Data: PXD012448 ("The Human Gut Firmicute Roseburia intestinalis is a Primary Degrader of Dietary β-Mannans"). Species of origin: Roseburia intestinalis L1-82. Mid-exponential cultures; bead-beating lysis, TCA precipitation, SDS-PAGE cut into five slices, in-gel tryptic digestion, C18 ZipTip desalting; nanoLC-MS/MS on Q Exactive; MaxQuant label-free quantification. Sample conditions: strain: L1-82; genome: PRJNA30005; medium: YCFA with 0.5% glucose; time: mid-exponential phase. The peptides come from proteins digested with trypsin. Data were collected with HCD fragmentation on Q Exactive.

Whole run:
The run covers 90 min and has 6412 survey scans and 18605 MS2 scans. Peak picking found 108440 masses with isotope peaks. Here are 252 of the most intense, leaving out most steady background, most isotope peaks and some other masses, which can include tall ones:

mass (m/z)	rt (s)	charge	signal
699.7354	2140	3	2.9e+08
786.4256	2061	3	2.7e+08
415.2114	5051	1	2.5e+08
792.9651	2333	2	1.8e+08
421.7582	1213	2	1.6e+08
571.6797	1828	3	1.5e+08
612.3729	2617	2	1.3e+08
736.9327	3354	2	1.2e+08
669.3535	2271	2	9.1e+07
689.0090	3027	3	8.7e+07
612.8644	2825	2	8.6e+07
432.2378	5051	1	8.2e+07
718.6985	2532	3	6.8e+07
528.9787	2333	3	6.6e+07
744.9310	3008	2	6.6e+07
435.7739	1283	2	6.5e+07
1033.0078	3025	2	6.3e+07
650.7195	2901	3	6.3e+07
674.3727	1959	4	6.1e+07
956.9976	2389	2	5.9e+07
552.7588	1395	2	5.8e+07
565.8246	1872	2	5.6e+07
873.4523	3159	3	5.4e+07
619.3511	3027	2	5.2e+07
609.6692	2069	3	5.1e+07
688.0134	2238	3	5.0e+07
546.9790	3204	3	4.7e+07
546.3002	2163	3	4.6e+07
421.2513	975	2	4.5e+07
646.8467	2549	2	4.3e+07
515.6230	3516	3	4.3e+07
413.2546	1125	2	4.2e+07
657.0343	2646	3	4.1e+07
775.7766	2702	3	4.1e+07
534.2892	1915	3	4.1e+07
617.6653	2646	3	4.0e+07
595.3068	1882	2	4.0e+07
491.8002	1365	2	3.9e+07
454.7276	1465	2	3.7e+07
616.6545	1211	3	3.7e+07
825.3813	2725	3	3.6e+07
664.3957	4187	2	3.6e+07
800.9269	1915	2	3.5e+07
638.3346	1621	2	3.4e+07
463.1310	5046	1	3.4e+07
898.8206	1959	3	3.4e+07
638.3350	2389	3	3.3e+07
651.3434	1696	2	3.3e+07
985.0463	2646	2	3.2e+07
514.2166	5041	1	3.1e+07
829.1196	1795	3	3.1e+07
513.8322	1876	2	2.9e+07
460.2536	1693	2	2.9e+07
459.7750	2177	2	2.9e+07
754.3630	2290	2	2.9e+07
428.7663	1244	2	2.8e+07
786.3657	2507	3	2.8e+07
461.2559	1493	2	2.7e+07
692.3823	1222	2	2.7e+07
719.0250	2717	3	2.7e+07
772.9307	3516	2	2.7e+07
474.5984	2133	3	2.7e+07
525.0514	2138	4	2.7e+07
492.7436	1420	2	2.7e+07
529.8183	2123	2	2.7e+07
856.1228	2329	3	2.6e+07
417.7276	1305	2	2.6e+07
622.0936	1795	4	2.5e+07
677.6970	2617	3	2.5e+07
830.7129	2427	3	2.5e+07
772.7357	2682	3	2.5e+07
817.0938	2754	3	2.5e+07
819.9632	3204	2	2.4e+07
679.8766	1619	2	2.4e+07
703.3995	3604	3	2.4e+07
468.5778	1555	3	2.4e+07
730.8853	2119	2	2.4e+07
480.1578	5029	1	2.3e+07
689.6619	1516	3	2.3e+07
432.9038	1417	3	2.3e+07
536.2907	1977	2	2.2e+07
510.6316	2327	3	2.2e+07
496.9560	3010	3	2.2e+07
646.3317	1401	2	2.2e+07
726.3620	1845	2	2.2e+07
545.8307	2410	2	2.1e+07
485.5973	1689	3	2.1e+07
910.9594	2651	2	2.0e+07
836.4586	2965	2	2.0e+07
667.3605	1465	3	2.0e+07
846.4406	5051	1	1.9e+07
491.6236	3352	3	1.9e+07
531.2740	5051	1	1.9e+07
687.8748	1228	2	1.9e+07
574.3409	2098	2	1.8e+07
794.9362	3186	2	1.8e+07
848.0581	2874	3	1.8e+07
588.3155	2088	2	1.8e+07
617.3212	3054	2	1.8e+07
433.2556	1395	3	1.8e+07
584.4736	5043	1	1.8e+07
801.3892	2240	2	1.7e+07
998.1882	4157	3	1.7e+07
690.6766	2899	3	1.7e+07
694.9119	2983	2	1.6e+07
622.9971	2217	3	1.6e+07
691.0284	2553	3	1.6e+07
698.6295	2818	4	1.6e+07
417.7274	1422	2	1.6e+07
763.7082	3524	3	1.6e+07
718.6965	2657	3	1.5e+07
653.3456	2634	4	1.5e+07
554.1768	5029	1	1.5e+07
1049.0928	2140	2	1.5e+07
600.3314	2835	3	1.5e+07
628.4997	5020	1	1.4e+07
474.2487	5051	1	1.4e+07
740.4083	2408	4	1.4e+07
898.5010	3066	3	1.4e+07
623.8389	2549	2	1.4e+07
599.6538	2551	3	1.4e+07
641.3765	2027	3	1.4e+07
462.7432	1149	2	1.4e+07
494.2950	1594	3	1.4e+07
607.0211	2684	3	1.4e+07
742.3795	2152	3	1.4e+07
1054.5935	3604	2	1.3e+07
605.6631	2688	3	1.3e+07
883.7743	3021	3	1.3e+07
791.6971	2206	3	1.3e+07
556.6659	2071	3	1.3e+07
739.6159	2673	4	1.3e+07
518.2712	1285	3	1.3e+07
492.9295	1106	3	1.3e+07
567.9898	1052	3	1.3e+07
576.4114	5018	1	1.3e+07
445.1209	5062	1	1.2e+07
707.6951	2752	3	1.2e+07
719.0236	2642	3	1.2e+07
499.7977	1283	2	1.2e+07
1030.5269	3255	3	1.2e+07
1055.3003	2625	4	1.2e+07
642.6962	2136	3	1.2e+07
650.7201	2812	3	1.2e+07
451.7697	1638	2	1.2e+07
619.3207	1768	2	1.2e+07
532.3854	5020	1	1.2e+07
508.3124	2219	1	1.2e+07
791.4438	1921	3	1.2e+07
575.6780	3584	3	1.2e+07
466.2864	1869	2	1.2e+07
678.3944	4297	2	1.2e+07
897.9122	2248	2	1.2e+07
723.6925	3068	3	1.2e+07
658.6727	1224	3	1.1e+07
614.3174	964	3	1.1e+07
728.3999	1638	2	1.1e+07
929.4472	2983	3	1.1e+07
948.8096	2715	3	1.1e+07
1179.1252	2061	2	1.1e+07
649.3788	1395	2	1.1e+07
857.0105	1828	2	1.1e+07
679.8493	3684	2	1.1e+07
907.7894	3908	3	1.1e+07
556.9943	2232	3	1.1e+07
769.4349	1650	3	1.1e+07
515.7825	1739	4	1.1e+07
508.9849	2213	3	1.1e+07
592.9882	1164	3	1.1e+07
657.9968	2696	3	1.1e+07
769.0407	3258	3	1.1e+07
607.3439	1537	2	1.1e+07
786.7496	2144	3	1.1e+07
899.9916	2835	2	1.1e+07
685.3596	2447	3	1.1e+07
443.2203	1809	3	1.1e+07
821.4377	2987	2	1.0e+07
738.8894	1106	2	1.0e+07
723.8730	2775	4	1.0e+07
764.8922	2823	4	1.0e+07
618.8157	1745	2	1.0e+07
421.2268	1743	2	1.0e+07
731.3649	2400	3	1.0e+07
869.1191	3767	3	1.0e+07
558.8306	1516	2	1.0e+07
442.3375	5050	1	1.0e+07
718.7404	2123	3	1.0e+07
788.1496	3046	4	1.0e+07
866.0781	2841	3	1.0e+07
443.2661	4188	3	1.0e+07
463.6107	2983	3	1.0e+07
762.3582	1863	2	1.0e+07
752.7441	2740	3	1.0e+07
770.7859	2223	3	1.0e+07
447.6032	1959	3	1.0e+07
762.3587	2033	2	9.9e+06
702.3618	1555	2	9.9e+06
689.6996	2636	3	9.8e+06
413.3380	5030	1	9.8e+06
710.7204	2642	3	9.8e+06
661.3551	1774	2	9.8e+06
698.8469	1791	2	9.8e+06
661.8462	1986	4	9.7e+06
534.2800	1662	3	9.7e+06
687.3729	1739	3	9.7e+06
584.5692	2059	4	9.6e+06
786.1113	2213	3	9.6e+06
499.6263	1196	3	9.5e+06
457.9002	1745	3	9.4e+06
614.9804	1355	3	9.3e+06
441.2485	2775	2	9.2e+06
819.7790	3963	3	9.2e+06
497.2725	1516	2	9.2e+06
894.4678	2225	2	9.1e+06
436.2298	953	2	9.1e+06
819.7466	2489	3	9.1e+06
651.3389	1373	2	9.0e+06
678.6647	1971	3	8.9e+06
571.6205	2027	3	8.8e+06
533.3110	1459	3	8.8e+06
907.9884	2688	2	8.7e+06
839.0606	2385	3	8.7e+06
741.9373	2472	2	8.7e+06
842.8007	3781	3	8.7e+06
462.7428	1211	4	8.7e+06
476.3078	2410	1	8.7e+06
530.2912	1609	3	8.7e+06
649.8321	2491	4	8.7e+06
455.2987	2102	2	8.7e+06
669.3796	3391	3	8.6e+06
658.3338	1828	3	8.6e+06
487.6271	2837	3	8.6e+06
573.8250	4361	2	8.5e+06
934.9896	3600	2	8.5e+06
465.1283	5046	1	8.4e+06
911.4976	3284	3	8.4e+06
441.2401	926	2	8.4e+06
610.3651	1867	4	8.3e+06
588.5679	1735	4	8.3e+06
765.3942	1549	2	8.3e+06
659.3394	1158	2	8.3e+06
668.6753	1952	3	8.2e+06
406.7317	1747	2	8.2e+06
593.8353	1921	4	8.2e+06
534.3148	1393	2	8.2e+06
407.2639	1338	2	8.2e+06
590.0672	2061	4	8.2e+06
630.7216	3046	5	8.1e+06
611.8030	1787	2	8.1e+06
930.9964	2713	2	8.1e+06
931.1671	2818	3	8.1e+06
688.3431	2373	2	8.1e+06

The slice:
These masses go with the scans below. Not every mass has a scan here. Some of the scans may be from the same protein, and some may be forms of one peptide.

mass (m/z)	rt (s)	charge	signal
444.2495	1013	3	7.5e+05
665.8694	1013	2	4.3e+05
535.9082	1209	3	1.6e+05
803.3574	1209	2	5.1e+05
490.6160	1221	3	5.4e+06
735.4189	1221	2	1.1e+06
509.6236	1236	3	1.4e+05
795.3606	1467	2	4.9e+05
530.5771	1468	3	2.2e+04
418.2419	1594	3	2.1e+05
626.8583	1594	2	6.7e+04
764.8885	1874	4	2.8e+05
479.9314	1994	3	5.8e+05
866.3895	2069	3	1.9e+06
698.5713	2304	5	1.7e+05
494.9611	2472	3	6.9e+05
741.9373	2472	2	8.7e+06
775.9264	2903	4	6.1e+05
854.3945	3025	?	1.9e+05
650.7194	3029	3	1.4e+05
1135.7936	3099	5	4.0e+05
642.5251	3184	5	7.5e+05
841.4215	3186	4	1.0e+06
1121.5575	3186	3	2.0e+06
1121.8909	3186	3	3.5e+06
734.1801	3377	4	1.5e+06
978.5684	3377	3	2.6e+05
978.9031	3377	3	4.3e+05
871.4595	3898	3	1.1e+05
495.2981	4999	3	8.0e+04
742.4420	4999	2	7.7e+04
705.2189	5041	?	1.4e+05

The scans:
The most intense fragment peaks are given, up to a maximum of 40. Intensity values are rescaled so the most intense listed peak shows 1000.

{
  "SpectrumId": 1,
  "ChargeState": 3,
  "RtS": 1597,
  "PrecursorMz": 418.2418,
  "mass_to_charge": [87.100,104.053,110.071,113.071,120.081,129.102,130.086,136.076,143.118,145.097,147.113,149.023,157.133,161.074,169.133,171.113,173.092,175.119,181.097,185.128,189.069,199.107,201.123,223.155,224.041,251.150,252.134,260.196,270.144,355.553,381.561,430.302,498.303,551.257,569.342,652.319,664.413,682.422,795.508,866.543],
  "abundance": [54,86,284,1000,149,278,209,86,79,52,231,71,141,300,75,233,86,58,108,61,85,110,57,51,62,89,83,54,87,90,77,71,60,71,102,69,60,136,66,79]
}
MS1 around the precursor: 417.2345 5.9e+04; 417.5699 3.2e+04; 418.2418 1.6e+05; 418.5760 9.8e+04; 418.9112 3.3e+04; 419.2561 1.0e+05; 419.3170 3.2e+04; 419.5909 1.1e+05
Leading candidate: GMPTAIIAHTLK - 99%
From: Transketolase (tkt, C7GDL9)
Fragment matches:
y1 147.113
y2 260.196
y4 498.303
y5 569.342
y6 682.422
y7 795.508
y8 866.543
y10+++ 355.553
b2 189.069
y1-H2O 129.102
y1-NH3 130.086
y6-H2O 664.413
a2 161.074
int(PTA-H2O) 252.134
int(PTA) 270.144
Imm-M 104.053
Imm-H 110.071

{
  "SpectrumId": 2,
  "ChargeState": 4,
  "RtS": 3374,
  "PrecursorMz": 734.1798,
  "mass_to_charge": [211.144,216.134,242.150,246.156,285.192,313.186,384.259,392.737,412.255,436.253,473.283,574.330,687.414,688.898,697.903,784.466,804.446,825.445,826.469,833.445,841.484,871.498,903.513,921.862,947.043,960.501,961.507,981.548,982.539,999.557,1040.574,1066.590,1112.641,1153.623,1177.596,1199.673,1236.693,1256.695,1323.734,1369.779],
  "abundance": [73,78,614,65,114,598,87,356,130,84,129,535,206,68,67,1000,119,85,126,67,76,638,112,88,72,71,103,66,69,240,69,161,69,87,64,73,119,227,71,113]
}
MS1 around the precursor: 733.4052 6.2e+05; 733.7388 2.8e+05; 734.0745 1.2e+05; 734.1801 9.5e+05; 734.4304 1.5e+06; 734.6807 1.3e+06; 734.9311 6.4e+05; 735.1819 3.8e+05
Leading candidate: AVAAVPSREELLSKLLGSLQSPITNLAR - 99%
From: Large ribosomal subunit protein uL10 (rplJ, C7G6S3)
Fragment matches:
y2 246.156
y4 473.283
y5 574.330
y6 687.414
y7 784.466
y7++ 392.737
y8 871.498
y8++ 436.253
y9 999.557
y10 1112.641
y11 1199.673
y12 1256.695
y13 1369.779
y23+++ 841.484
y26+++ 921.862
b3 242.150
b4 313.186
b5 412.255
b12 1236.693
b13 1323.734
y9-H2O 981.548
y9-NH3 982.539
a4 285.192
a5 384.259
int(PI) 211.144
int(SK) 216.134

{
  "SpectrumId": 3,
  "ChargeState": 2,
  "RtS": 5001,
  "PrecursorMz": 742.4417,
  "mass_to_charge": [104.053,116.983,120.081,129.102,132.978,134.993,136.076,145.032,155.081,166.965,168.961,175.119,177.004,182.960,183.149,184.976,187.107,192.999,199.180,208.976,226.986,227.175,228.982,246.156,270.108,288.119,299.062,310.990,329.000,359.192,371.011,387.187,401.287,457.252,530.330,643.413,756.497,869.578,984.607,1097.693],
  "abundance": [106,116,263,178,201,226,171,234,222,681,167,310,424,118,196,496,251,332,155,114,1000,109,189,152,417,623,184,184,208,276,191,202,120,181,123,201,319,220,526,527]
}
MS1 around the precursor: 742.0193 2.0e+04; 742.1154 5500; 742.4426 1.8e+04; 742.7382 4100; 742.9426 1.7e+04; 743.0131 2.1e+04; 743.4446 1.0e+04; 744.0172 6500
Leading candidate: ATDVIDLIIEILR - 99%
From: DNA topoisomerase (ATP-hydrolyzing) (ROSINTL182_08988, C7GGC0)
Fragment matches:
y1 175.119
y3 401.287
y4 530.330
y5 643.413
y6 756.497
y7 869.578
y8 984.607
y9 1097.693
b3 288.119
b4 387.187
b2-H2O 155.081
b3-H2O 270.108
a4 359.192

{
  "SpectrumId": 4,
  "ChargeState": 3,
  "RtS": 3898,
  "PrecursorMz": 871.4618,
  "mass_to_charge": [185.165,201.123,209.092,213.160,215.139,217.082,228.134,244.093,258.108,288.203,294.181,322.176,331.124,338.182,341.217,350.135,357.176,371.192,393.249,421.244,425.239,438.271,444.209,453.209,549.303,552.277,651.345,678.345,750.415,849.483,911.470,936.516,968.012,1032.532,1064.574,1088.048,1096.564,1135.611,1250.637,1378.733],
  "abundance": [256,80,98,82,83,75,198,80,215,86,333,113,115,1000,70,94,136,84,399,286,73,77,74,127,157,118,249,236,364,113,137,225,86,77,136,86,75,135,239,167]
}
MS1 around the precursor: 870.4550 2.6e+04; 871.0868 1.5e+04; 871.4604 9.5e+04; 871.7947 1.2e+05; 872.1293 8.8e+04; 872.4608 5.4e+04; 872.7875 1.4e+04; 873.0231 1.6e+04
Leading candidate: [-17.0265]-QPIVQEISENIKDAQSVVVVDYR - 99%
From: Large ribosomal subunit protein uL10 (rplJ, C7G6S3)
Fragment matches:
y2 338.182
y3 453.209
y4 552.277
y5 651.345
y6 750.415
y7 849.483
y8 936.516
y9 1064.574
y10 1135.611
y11 1250.637
y12 1378.733
y16++ 911.470
y17++ 968.012
y18++ 1032.532
y19++ 1096.564
b2 209.092
b3 322.176
b4 421.244
b5 549.303
b6 678.345
y19-NH3++ 1088.048
a3 294.181
a4 393.249
int(IV-CO) 185.165
int(IS) 201.123
int(IV) 213.160
int(SE) 217.082
int(VQ) 228.134
int(EN) 244.093
int(QE) 258.108
int(SEN) 331.124
int(IVQ) 341.217
int(VQE) 357.176
int(QEI) 371.192
int(PIVQ) 438.271
int(ISEN) 444.209

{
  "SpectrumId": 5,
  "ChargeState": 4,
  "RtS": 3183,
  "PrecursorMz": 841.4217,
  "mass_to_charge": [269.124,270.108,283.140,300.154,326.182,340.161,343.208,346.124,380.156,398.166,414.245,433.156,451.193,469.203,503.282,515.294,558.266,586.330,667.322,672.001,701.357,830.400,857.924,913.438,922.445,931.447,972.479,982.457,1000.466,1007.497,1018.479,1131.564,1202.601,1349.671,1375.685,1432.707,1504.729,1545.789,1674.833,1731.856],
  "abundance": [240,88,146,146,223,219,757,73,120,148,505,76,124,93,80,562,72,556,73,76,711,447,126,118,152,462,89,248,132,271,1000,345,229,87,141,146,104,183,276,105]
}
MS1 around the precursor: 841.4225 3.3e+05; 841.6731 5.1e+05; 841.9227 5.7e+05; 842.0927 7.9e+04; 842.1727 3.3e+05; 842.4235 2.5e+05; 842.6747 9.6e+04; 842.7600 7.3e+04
Leading candidate: AVEGTQFESLRDVLEGPNAFAISTEDATAPAR - 99%
From: Large ribosomal subunit protein uL10 (rplJ, C7G6S3)
Fragment matches:
y3 343.208
y4 414.245
y5 515.294
y6 586.330
y7 701.357
y8 830.400
y9 931.447
y10 1018.479
y11 1131.564
y12 1202.601
y13 1349.671
b3 300.154
b12++ 667.322
b13 1432.707
b14 1545.789
b15 1674.833
b16 1731.856
b19++ 1007.497
y3-NH3 326.182
y9-H2O 913.438
y10-H2O 1000.466
b16-NH3++ 857.924
int(GPN) 269.124
int(PNA) 283.140
int(GPNA) 340.161
int(TED) 346.124
int(EGPN) 398.166
int(STED) 433.156

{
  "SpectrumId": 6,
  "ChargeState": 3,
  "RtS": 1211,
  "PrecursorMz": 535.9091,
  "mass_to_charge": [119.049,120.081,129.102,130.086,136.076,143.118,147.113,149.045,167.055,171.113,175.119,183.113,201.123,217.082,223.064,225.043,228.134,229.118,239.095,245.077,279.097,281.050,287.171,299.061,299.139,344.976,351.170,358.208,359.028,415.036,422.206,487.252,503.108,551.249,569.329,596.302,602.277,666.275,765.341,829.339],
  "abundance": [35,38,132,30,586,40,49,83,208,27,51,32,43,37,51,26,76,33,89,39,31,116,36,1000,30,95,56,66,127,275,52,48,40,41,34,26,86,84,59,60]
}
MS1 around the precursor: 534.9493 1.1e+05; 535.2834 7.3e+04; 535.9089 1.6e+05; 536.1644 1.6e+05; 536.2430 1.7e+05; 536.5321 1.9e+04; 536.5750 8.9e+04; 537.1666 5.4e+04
Leading candidate: AGVVEGTYYDEAGM[+15.9949]K - 99%
From: Large ribosomal subunit protein uL10 (rplJ, C7G6S3)
Fragment matches:
y1 147.113
y3 351.170
y4 422.206
y5 551.249
y6 666.275
y7 829.339
b3 228.134
y1-H2O 129.102
y1-NH3 130.086
y3-CH4SO 287.171
y4-CH4SO 358.208
y5-CH4SO 487.252
y6-CH4SO 602.277
y7-CH4SO 765.341
b7-H2O 596.302
Imm-Y 136.076

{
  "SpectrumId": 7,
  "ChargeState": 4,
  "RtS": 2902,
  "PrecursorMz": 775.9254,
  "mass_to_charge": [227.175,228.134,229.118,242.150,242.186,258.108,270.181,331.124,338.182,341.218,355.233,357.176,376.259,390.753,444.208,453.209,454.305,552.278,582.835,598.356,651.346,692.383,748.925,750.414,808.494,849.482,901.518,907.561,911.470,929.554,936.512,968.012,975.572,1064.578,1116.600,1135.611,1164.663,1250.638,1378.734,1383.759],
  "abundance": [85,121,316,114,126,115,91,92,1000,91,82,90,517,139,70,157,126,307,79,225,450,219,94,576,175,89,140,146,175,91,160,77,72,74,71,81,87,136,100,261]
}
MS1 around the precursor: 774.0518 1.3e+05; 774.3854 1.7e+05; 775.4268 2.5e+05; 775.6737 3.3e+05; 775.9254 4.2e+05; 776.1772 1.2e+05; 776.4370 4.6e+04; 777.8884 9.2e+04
Leading candidate: VELKQPIVQEISENIKDAQSVVVVDYR with an M+2 precursor - 99%
From: Large ribosomal subunit protein uL10 (rplJ, C7G6S3)
Fragment matches:
y2 338.182
y3 453.209
y4 552.278
y5 651.346
y6 750.414
y7 849.482
y8 936.512
y9 1064.578
y10 1135.611
y11 1250.638
y12 1378.734
y16++ 911.470
y17++ 968.012
b2 229.118
b5 598.356
b7 808.494
b8 907.561
b10 1164.663
b10++ 582.835
b20-H2O++ 1116.600
int(VQ) 228.134
int(LK) 242.186
int(QE) 258.108
int(SEN) 331.124
int(IVQ) 341.218
int(VQE) 357.176
int(ISEN) 444.208

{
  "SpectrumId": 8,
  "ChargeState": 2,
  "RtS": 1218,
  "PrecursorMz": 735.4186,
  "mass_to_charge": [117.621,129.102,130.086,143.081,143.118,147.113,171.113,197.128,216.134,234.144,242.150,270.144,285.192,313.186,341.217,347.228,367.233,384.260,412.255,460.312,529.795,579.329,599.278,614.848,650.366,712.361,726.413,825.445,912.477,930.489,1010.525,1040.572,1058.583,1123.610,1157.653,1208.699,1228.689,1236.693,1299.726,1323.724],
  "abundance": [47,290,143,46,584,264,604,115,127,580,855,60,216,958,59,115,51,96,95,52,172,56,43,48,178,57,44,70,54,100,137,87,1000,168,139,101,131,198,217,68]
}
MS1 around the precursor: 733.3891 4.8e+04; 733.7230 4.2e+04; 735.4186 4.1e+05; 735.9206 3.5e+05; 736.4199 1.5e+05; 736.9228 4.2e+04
Against scan 2, this peptide measures about 1463.87 Da lighter. Shared peaks include scan 2's b3, b4, b5, b12 and b13.
Leading candidate: AVAAVPSREELLSK - 99%
From: Large ribosomal subunit protein uL10 (rplJ, C7G6S3)
Fragment matches:
y1 147.113
y2 234.144
y3 347.228
y4 460.312
y9 1058.583
y9++ 529.795
y10 1157.653
y10++ 579.329
y11 1228.689
y11++ 614.848
y12 1299.726
y12++ 650.366
b2 171.113
b3 242.150
b4 313.186
b5 412.255
b10 1010.525
b11 1123.610
b12 1236.693
b13 1323.724
y1-H2O 129.102
y1-NH3 130.086
y2-H2O 216.134
y9-H2O 1040.572
a2 143.118
a4 285.192
a5 384.260
a12 1208.699
precursor-H2O++ 726.413
int(AA) 143.081
int(VP) 197.128
int(VAAV) 341.217
int(PSREE) 599.278
int(PSREEL) 712.361

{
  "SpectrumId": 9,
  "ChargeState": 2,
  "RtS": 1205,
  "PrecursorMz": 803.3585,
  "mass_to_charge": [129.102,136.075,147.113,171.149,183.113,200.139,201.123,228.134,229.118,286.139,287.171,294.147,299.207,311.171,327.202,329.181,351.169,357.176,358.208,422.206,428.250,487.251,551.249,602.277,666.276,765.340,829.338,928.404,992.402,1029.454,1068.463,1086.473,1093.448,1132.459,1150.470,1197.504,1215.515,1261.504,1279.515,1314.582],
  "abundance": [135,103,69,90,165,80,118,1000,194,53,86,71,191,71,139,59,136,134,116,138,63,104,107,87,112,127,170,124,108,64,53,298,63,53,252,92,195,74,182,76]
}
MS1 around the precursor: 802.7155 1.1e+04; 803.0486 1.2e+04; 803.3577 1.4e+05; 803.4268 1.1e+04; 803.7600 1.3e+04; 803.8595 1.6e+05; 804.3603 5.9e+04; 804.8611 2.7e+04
Same neutral mass as scan 6, in a different charge state and at about the same time. The peaks in common include that scan's b3, y1, y3, y4, y5, y6 and y7.
Leading candidate: AGVVEGTYYDEAGM[+15.9949]K - 99%
From: Large ribosomal subunit protein uL10 (rplJ, C7G6S3)
Fragment matches:
y1 147.113
y2 294.147
y3 351.169
y4 422.206
y5 551.249
y6 666.276
y7 829.338
y8 992.402
y9 1093.448
y10 1150.470
y11 1279.515
b3 228.134
b4 327.202
y1-H2O 129.102
y3-CH4SO 287.171
y4-CH4SO 358.208
y5-CH4SO 487.251
y6-CH4SO 602.277
y7-CH4SO 765.340
y8-CH4SO 928.404
y9-CH4SO 1029.454
y10-CH4SO 1086.473
y10-H2O 1132.459
y11-CH4SO 1215.515
y11-H2O 1261.504
y12-CH4SO 1314.582
a3 200.139
a4 299.207
int(VE-CO) 201.123
int(VE) 229.118
int(VEG) 286.139
Imm-Y 136.075

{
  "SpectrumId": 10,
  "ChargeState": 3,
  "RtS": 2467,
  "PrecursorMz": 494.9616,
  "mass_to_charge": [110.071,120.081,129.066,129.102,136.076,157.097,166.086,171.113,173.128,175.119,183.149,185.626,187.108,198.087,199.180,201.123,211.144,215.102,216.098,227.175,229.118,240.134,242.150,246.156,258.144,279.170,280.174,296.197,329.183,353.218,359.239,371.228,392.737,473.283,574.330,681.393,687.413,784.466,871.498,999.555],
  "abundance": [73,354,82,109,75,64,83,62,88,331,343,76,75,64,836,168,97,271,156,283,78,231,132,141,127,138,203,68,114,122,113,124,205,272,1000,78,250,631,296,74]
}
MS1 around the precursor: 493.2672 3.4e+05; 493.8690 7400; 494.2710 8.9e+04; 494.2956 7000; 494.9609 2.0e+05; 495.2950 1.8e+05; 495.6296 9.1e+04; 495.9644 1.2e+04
Compared with scan 2, the neutral mass is about 1450.83 Da lighter. Shared peaks include that scan's y2, y4, y5, y6, y7, y7++, y8 and y9.
Leading candidate: LLGSLQSPITNLAR - 99%
From: Large ribosomal subunit protein uL10 (rplJ, C7G6S3)
Fragment matches:
y1 175.119
y2 246.156
y3 359.239
y4 473.283
y5 574.330
y6 687.413
y7 784.466
y7++ 392.737
y8 871.498
y9 999.555
b2 227.175
b4 371.228
b4-H2O 353.218
b7-H2O 681.393
a2 199.180
int(LG) 171.113
int(SL-CO) 173.128
int(PI-CO) 183.149
int(QS-H2O) 198.087
int(SL) 201.123
int(PI) 211.144
int(QS) 216.098
int(LGS-H2O) 240.134
int(LQ) 242.150
int(LGS) 258.144
int(SLQ) 329.183

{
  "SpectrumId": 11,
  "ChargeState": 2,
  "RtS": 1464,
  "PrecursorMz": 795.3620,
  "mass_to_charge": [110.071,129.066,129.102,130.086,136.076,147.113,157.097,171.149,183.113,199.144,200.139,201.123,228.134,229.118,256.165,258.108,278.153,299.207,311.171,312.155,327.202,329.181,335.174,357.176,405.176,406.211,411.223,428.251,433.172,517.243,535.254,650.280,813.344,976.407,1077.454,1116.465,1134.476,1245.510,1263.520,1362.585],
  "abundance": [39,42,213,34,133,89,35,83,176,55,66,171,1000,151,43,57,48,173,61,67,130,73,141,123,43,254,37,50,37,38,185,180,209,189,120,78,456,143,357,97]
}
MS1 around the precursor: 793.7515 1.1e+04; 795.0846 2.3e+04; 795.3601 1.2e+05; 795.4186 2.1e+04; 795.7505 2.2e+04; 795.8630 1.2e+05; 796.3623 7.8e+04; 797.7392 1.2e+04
Against scan 9, the neutral mass is about 15.99 Da lighter. The peaks in common include scan 9's b3, b4 and y1. Moved by the same mass: scan 9's y2 to 278.153, y3 to 335.174, y4 to 406.211, y5 to 535.254, y6 to 650.280.
Leading candidate: AGVVEGTYYDEAGMK - 99%
From: Large ribosomal subunit protein uL10 (rplJ, C7G6S3)
Fragment matches:
y1 147.113
y2 278.153
y3 335.174
y4 406.211
y5 535.254
y6 650.280
y7 813.344
y8 976.407
y9 1077.454
y10 1134.476
y11 1263.520
y12 1362.585
b2 129.066
b3 228.134
b4 327.202
y1-H2O 129.102
y1-NH3 130.086
y5-H2O 517.243
y10-H2O 1116.465
y11-H2O 1245.510
a3 200.139
a4 299.207
int(GV) 157.097
int(VV-CO) 171.149
int(VV) 199.144
int(VE-CO) 201.123
int(VE) 229.118
int(GVV) 256.165
int(EAG) 258.108
Imm-Y 136.076

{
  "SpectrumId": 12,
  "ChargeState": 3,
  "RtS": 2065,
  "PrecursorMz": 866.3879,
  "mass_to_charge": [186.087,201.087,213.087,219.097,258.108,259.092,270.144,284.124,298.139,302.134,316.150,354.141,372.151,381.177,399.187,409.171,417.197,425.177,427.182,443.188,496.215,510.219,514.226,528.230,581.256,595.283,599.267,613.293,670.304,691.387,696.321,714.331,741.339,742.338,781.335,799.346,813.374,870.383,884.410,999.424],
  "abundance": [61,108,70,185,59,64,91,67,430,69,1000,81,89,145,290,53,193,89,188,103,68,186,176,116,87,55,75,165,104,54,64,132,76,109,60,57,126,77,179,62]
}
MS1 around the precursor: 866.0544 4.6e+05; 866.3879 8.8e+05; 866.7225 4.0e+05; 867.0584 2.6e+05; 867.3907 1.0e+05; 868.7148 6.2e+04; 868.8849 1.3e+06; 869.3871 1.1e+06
Leading candidate: GGAADAAVEAAPAEETAAAEEPAETPAE with an M+1 precursor - 90%
From: Large ribosomal subunit protein uL10 (rplJ, C7G6S3)
Fragment matches:
y2 219.097
y3 316.150
y4 417.197
y7 714.331
b3 186.087
b5 372.151
b6 443.188
b7 514.226
b8 613.293
b9 742.338
b10 813.374
b11 884.410
y2-H2O 201.087
y3-H2O 298.139
y4-H2O 399.187
y5-H2O 528.230
y6-H2O 599.267
y7-H2O 696.321
b5-H2O 354.141
b6-H2O 425.177
b7-H2O 496.215
b8-H2O 595.283
int(AAD) 258.108
int(EE) 259.092
int(TPA) 270.144
int(ETA-H2O) 284.124
int(ETA) 302.134
int(PAEE) 427.182

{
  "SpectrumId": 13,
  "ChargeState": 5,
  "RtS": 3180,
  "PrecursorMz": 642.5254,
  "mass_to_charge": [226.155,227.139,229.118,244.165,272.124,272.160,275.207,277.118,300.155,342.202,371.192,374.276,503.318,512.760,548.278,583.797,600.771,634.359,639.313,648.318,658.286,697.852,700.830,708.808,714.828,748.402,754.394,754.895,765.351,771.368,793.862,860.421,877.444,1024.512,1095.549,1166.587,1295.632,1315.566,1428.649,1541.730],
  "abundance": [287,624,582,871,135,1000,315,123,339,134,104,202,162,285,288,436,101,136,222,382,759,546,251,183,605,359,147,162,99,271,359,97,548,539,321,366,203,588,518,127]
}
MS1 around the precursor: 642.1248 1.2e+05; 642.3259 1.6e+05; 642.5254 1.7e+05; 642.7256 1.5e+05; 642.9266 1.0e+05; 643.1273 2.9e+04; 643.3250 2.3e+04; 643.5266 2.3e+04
Leading candidate: no reliable match

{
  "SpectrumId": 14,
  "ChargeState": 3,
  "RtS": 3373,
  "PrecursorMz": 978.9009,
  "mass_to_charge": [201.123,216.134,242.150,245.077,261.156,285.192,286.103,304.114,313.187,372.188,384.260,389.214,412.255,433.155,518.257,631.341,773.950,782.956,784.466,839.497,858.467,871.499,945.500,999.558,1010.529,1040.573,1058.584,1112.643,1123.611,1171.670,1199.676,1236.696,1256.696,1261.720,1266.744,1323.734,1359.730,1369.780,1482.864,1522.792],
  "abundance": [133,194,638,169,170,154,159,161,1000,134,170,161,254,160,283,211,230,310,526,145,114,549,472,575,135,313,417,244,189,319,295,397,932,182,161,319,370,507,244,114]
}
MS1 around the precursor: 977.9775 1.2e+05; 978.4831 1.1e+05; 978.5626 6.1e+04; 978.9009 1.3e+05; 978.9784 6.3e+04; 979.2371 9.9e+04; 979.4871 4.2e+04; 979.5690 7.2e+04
Leading candidate: AVAAVPSREELLSKLLGSLQSPITNLAR with an M+1 precursor - 99%
From: Large ribosomal subunit protein uL10 (rplJ, C7G6S3)
Fragment matches:
y7 784.466
y8 871.499
y9 999.558
y10 1112.643
y11 1199.676
y12 1256.696
y13 1369.780
y14 1482.864
y23++ 1261.720
b3 242.150
b4 313.187
b5 412.255
b10 1010.529
b11 1123.611
b12 1236.696
b13 1323.734
b15++ 782.956
b16++ 839.497
b15-H2O++ 773.950
b23-H2O++ 1171.670
a4 285.192
a5 384.260
int(LS) 201.123
int(SK) 216.134

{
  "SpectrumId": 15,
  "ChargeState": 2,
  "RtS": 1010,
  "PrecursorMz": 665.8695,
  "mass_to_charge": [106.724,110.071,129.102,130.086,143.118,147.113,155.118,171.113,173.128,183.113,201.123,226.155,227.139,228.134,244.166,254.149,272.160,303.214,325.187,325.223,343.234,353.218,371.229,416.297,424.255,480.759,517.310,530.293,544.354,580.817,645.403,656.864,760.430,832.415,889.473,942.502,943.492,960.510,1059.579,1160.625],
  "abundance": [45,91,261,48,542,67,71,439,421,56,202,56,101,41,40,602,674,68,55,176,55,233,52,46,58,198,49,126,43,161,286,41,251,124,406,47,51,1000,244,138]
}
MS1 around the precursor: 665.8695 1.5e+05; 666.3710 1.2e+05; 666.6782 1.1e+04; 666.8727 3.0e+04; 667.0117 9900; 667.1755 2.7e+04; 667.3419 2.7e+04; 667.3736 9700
Leading candidate: GLTVAEDTQLRK - 99%
From: Large ribosomal subunit protein uL10 (rplJ, C7G6S3)
Fragment matches:
y1 147.113
y2 303.214
y3 416.297
y4 544.354
y5 645.403
y6 760.430
y7 889.473
y8 960.510
y8++ 480.759
y9 1059.579
y9++ 530.293
y10 1160.625
y10++ 580.817
b2 171.113
b3 272.160
b4 371.229
y1-H2O 129.102
y1-NH3 130.086
y8-H2O 942.502
y8-NH3 943.492
b3-H2O 254.149
b4-H2O 353.218
b5-H2O 424.255
a2 143.118
a3 244.166
a4 343.234
precursor-H2O++ 656.864
int(TV-CO) 173.128
int(TV-H2O) 183.113
int(TV) 201.123

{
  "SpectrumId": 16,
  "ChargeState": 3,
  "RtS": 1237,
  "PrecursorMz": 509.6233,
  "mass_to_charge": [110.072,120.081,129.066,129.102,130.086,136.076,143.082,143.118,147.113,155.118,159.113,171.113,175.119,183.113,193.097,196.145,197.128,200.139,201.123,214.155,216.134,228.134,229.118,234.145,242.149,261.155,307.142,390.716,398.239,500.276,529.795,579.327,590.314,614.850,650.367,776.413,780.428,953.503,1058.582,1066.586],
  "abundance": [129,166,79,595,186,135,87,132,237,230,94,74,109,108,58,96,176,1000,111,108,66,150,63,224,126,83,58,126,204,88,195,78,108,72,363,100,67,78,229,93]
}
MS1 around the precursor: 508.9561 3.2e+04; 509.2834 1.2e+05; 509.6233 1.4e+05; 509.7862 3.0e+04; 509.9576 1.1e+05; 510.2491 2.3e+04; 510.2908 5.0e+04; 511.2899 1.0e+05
Compared with scan 8, the neutral mass is about 57.03 Da heavier. The peaks in common include scan 8's y1, y2, y9, y9++, y10++, y11++ and y12++. Moved by the same mass: scan 8's b2 to 228.134.
Leading candidate: [+57.0215]-AVAAVPSREELLSK - 85% or another sequence or form - 15%
From: Large ribosomal subunit protein uL10 (rplJ, C7G6S3)
Fragment matches:
y1 147.113
y2 234.145
y9 1058.582
y9++ 529.795
y10++ 579.327
y11++ 614.850
y12++ 650.367
b1 129.066
b2 228.134
y1-H2O 129.102
y1-NH3 130.086
y2-H2O 216.134
a2 200.139
int(AA) 143.082
int(VA-CO) 143.118
int(VA) 171.113
int(LS-H2O) 183.113
int(VP) 197.128
int(LS) 201.123
int(VAA) 242.149

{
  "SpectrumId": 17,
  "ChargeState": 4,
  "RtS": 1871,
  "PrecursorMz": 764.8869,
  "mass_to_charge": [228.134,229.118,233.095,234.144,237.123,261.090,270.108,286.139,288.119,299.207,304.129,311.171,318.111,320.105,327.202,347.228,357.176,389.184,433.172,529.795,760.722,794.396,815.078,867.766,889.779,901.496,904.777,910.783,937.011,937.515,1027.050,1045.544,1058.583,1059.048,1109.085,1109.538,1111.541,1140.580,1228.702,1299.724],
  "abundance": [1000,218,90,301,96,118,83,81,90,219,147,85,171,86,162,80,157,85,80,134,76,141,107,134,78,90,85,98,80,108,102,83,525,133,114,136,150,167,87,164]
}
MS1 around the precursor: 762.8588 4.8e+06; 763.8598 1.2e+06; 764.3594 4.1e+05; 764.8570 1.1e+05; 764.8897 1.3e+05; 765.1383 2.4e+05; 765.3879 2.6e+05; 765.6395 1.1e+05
Relative to scan 16, this peptide measures about 1529.67 Da heavier. The peaks in common include scan 16's y2, y9 and y9++.
Leading candidate: AGVVEGTYYDEAGM[+15.9949]KAVAAVPSREELLSK - 90%
From: Large ribosomal subunit protein uL10 (rplJ, C7G6S3)
Fragment matches:
y2 234.144
y3 347.228
y9 1058.583
y9++ 529.795
y12 1299.724
y17++ 901.496
y18++ 937.011
y20++ 1059.048
y21++ 1140.580
y21+++ 760.722
y22+++ 815.078
y24+++ 867.766
y25+++ 910.783
b3 228.134
b4 327.202
y20-CH4SO++ 1027.050
a4 299.207
int(VE) 229.118
int(EGT-H2O) 270.108
int(VEG) 286.139
int(EGT) 288.119
y18++ 13C 937.515

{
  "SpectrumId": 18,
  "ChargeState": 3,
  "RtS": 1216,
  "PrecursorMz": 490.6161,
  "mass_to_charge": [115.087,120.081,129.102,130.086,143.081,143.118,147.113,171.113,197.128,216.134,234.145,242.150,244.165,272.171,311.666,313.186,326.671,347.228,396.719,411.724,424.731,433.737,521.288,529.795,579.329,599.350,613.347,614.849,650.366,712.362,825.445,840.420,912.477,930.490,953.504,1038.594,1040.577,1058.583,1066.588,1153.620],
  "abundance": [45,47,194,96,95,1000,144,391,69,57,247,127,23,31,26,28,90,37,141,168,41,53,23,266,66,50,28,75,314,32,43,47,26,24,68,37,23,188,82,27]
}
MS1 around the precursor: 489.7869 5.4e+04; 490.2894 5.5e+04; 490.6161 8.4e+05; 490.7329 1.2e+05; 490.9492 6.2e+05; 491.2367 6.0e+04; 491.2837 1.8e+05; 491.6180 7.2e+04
The same neutral mass as scan 8, in a different charge state and at about the same time. The peaks in common include that scan's y1, y2, y3, y9, y9++, y10++, y11++ and y12++.
Leading candidate: AVAAVPSREELLSK - 99%
From: Large ribosomal subunit protein uL10 (rplJ, C7G6S3)
Fragment matches:
y1 147.113
y2 234.145
y3 347.228
y9 1058.583
y9++ 529.795
y10++ 579.329
y11++ 614.849
y12++ 650.366
b2 171.113
b3 242.150
b4 313.186
y1-H2O 129.102
y1-NH3 130.086
y2-H2O 216.134
y9-H2O 1040.577
a2 143.118
int(AA-CO) 115.087
int(AA) 143.081
int(VP) 197.128
int(PSREEL) 712.362

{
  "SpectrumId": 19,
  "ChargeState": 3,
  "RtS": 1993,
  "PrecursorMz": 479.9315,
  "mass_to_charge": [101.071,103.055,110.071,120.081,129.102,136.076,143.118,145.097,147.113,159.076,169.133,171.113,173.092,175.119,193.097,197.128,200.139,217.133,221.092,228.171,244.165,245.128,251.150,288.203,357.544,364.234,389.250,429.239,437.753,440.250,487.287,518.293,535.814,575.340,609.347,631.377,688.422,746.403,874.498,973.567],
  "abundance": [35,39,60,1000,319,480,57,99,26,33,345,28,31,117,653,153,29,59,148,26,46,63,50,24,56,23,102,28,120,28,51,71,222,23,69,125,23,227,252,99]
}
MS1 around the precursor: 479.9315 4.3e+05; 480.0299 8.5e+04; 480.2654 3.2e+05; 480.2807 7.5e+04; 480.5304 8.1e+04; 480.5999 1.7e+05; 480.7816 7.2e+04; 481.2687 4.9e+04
Leading candidate: GYFPVKDLETLR - 99%
From: Transketolase (tkt, C7GDL9)
Fragment matches:
y1 175.119
y2 288.203
y3 389.250
y4 518.293
y5 631.377
y6 746.403
y7 874.498
y7++ 437.753
y8 973.567
y8++ 487.287
y9++ 535.814
y9+++ 357.544
y10++ 609.347
b2 221.092
y7-NH3++ 429.239
a2 193.097
int(PV-CO) 169.133
int(PV) 197.128
int(FP-CO) 217.133
int(VK) 228.171
int(FP) 245.128
int(PVKD) 440.250
Imm-F 120.081
Imm-Y 136.076

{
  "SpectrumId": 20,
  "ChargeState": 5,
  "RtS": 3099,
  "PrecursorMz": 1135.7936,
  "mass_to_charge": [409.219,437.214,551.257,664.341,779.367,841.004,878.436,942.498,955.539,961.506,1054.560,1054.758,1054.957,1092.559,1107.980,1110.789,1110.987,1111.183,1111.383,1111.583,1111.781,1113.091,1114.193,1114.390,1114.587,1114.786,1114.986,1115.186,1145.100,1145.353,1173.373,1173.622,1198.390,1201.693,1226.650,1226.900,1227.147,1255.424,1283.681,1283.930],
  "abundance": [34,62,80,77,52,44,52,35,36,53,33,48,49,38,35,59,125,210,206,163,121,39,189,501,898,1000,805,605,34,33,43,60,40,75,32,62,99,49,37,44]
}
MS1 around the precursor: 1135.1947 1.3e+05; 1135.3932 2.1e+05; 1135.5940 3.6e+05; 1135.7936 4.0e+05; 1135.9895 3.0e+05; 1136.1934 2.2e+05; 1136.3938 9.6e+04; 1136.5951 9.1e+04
Leading candidate: unknown

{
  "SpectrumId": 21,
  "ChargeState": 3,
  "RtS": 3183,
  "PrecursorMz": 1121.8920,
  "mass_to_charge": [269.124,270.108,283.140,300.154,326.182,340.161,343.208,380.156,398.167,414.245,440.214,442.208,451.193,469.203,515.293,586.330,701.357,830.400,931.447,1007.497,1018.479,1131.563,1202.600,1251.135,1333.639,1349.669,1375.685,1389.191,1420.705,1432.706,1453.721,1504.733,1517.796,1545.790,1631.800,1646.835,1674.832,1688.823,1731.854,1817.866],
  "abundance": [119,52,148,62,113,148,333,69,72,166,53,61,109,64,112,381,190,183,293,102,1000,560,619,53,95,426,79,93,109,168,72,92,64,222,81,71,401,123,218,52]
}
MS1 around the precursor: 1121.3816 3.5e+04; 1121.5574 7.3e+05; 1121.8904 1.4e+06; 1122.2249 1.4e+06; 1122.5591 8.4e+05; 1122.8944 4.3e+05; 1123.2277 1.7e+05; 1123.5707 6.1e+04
Leading candidate: AVEGTQFESLRDVLEGPNAFAISTEDATAPAR with an M+1 precursor - 99%
From: Large ribosomal subunit protein uL10 (rplJ, C7G6S3)
Fragment matches:
y3 343.208
y4 414.245
y5 515.293
y6 586.330
y7 701.357
y8 830.400
y9 931.447
y10 1018.479
y11 1131.563
y12 1202.600
y13 1349.669
y14 1420.705
y16 1631.800
y17 1688.823
y18 1817.866
y24++ 1251.135
b3 300.154
b12 1333.639
b13 1432.706
b14 1545.790
b15 1674.832
b16 1731.854
b19++ 1007.497
y3-NH3 326.182
b5-H2O 440.214
a14 1517.796
a15 1646.835
int(GPN) 269.124
int(PNA) 283.140
int(GPNA) 340.161
int(EGPN) 398.167

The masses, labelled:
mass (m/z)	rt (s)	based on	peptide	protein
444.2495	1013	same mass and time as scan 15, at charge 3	GLTVAEDTQLRK	rplJ
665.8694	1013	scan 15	GLTVAEDTQLRK	rplJ
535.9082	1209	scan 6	AGVVEGTYYDEAGM[+15.9949]K	rplJ
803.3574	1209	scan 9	AGVVEGTYYDEAGM[+15.9949]K	rplJ
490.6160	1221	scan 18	AVAAVPSREELLSK	rplJ
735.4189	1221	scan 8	AVAAVPSREELLSK	rplJ
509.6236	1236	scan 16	[+57.0215]-AVAAVPSREELLSK	rplJ
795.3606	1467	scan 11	AGVVEGTYYDEAGMK	rplJ
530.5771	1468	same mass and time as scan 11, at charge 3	AGVVEGTYYDEAGMK	rplJ
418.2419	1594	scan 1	GMPTAIIAHTLK	tkt
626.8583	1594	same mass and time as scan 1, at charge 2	GMPTAIIAHTLK	tkt
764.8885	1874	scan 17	AGVVEGTYYDEAGM[+15.9949]KAVAAVPSREELLSK	rplJ
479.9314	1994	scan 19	GYFPVKDLETLR	tkt
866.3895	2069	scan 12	GGAADAAVEAAPAEETAAAEEPAETPAE with an M+1 precursor	rplJ
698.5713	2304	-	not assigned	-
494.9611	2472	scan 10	LLGSLQSPITNLAR	rplJ
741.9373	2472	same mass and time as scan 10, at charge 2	LLGSLQSPITNLAR	rplJ
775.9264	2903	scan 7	VELKQPIVQEISENIKDAQSVVVVDYR with an M+2 precursor	rplJ
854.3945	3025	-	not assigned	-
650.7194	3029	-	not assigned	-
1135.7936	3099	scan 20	not assigned	-
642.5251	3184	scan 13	not assigned	-
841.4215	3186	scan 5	AVEGTQFESLRDVLEGPNAFAISTEDATAPAR	rplJ
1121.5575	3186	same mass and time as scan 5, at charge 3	AVEGTQFESLRDVLEGPNAFAISTEDATAPAR	rplJ
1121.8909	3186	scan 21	AVEGTQFESLRDVLEGPNAFAISTEDATAPAR with an M+1 precursor	rplJ
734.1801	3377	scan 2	AVAAVPSREELLSKLLGSLQSPITNLAR	rplJ
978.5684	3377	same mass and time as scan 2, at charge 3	AVAAVPSREELLSKLLGSLQSPITNLAR	rplJ
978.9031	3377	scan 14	AVAAVPSREELLSKLLGSLQSPITNLAR with an M+1 precursor	rplJ
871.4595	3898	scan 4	[-17.0265]-QPIVQEISENIKDAQSVVVVDYR	rplJ
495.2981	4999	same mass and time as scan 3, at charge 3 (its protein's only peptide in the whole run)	ATDVIDLIIEILR	DNA topoisomerase (ATP-hydrolyzing) (C7GGC0) (rests on one peptide)
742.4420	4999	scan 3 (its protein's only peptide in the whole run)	ATDVIDLIIEILR	DNA topoisomerase (ATP-hydrolyzing) (C7GGC0) (rests on one peptide)
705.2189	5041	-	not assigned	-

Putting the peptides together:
- Scans 1 and 19: 2 peptides of Transketolase (tkt, C7GDL9). These scans cover residues 81-92 and 228-239 of its 279 residues.
- Scans 2, 4, 5, 6, 7, 8, 9, 10, 11, 12, 14, 15, 16, 17, 18 and 21: 10 peptides of Large ribosomal subunit protein uL10 (rplJ, C7G6S3). These scans cover residues 4-42, 62-93, 109-151 and 160-187 of its 187 residues.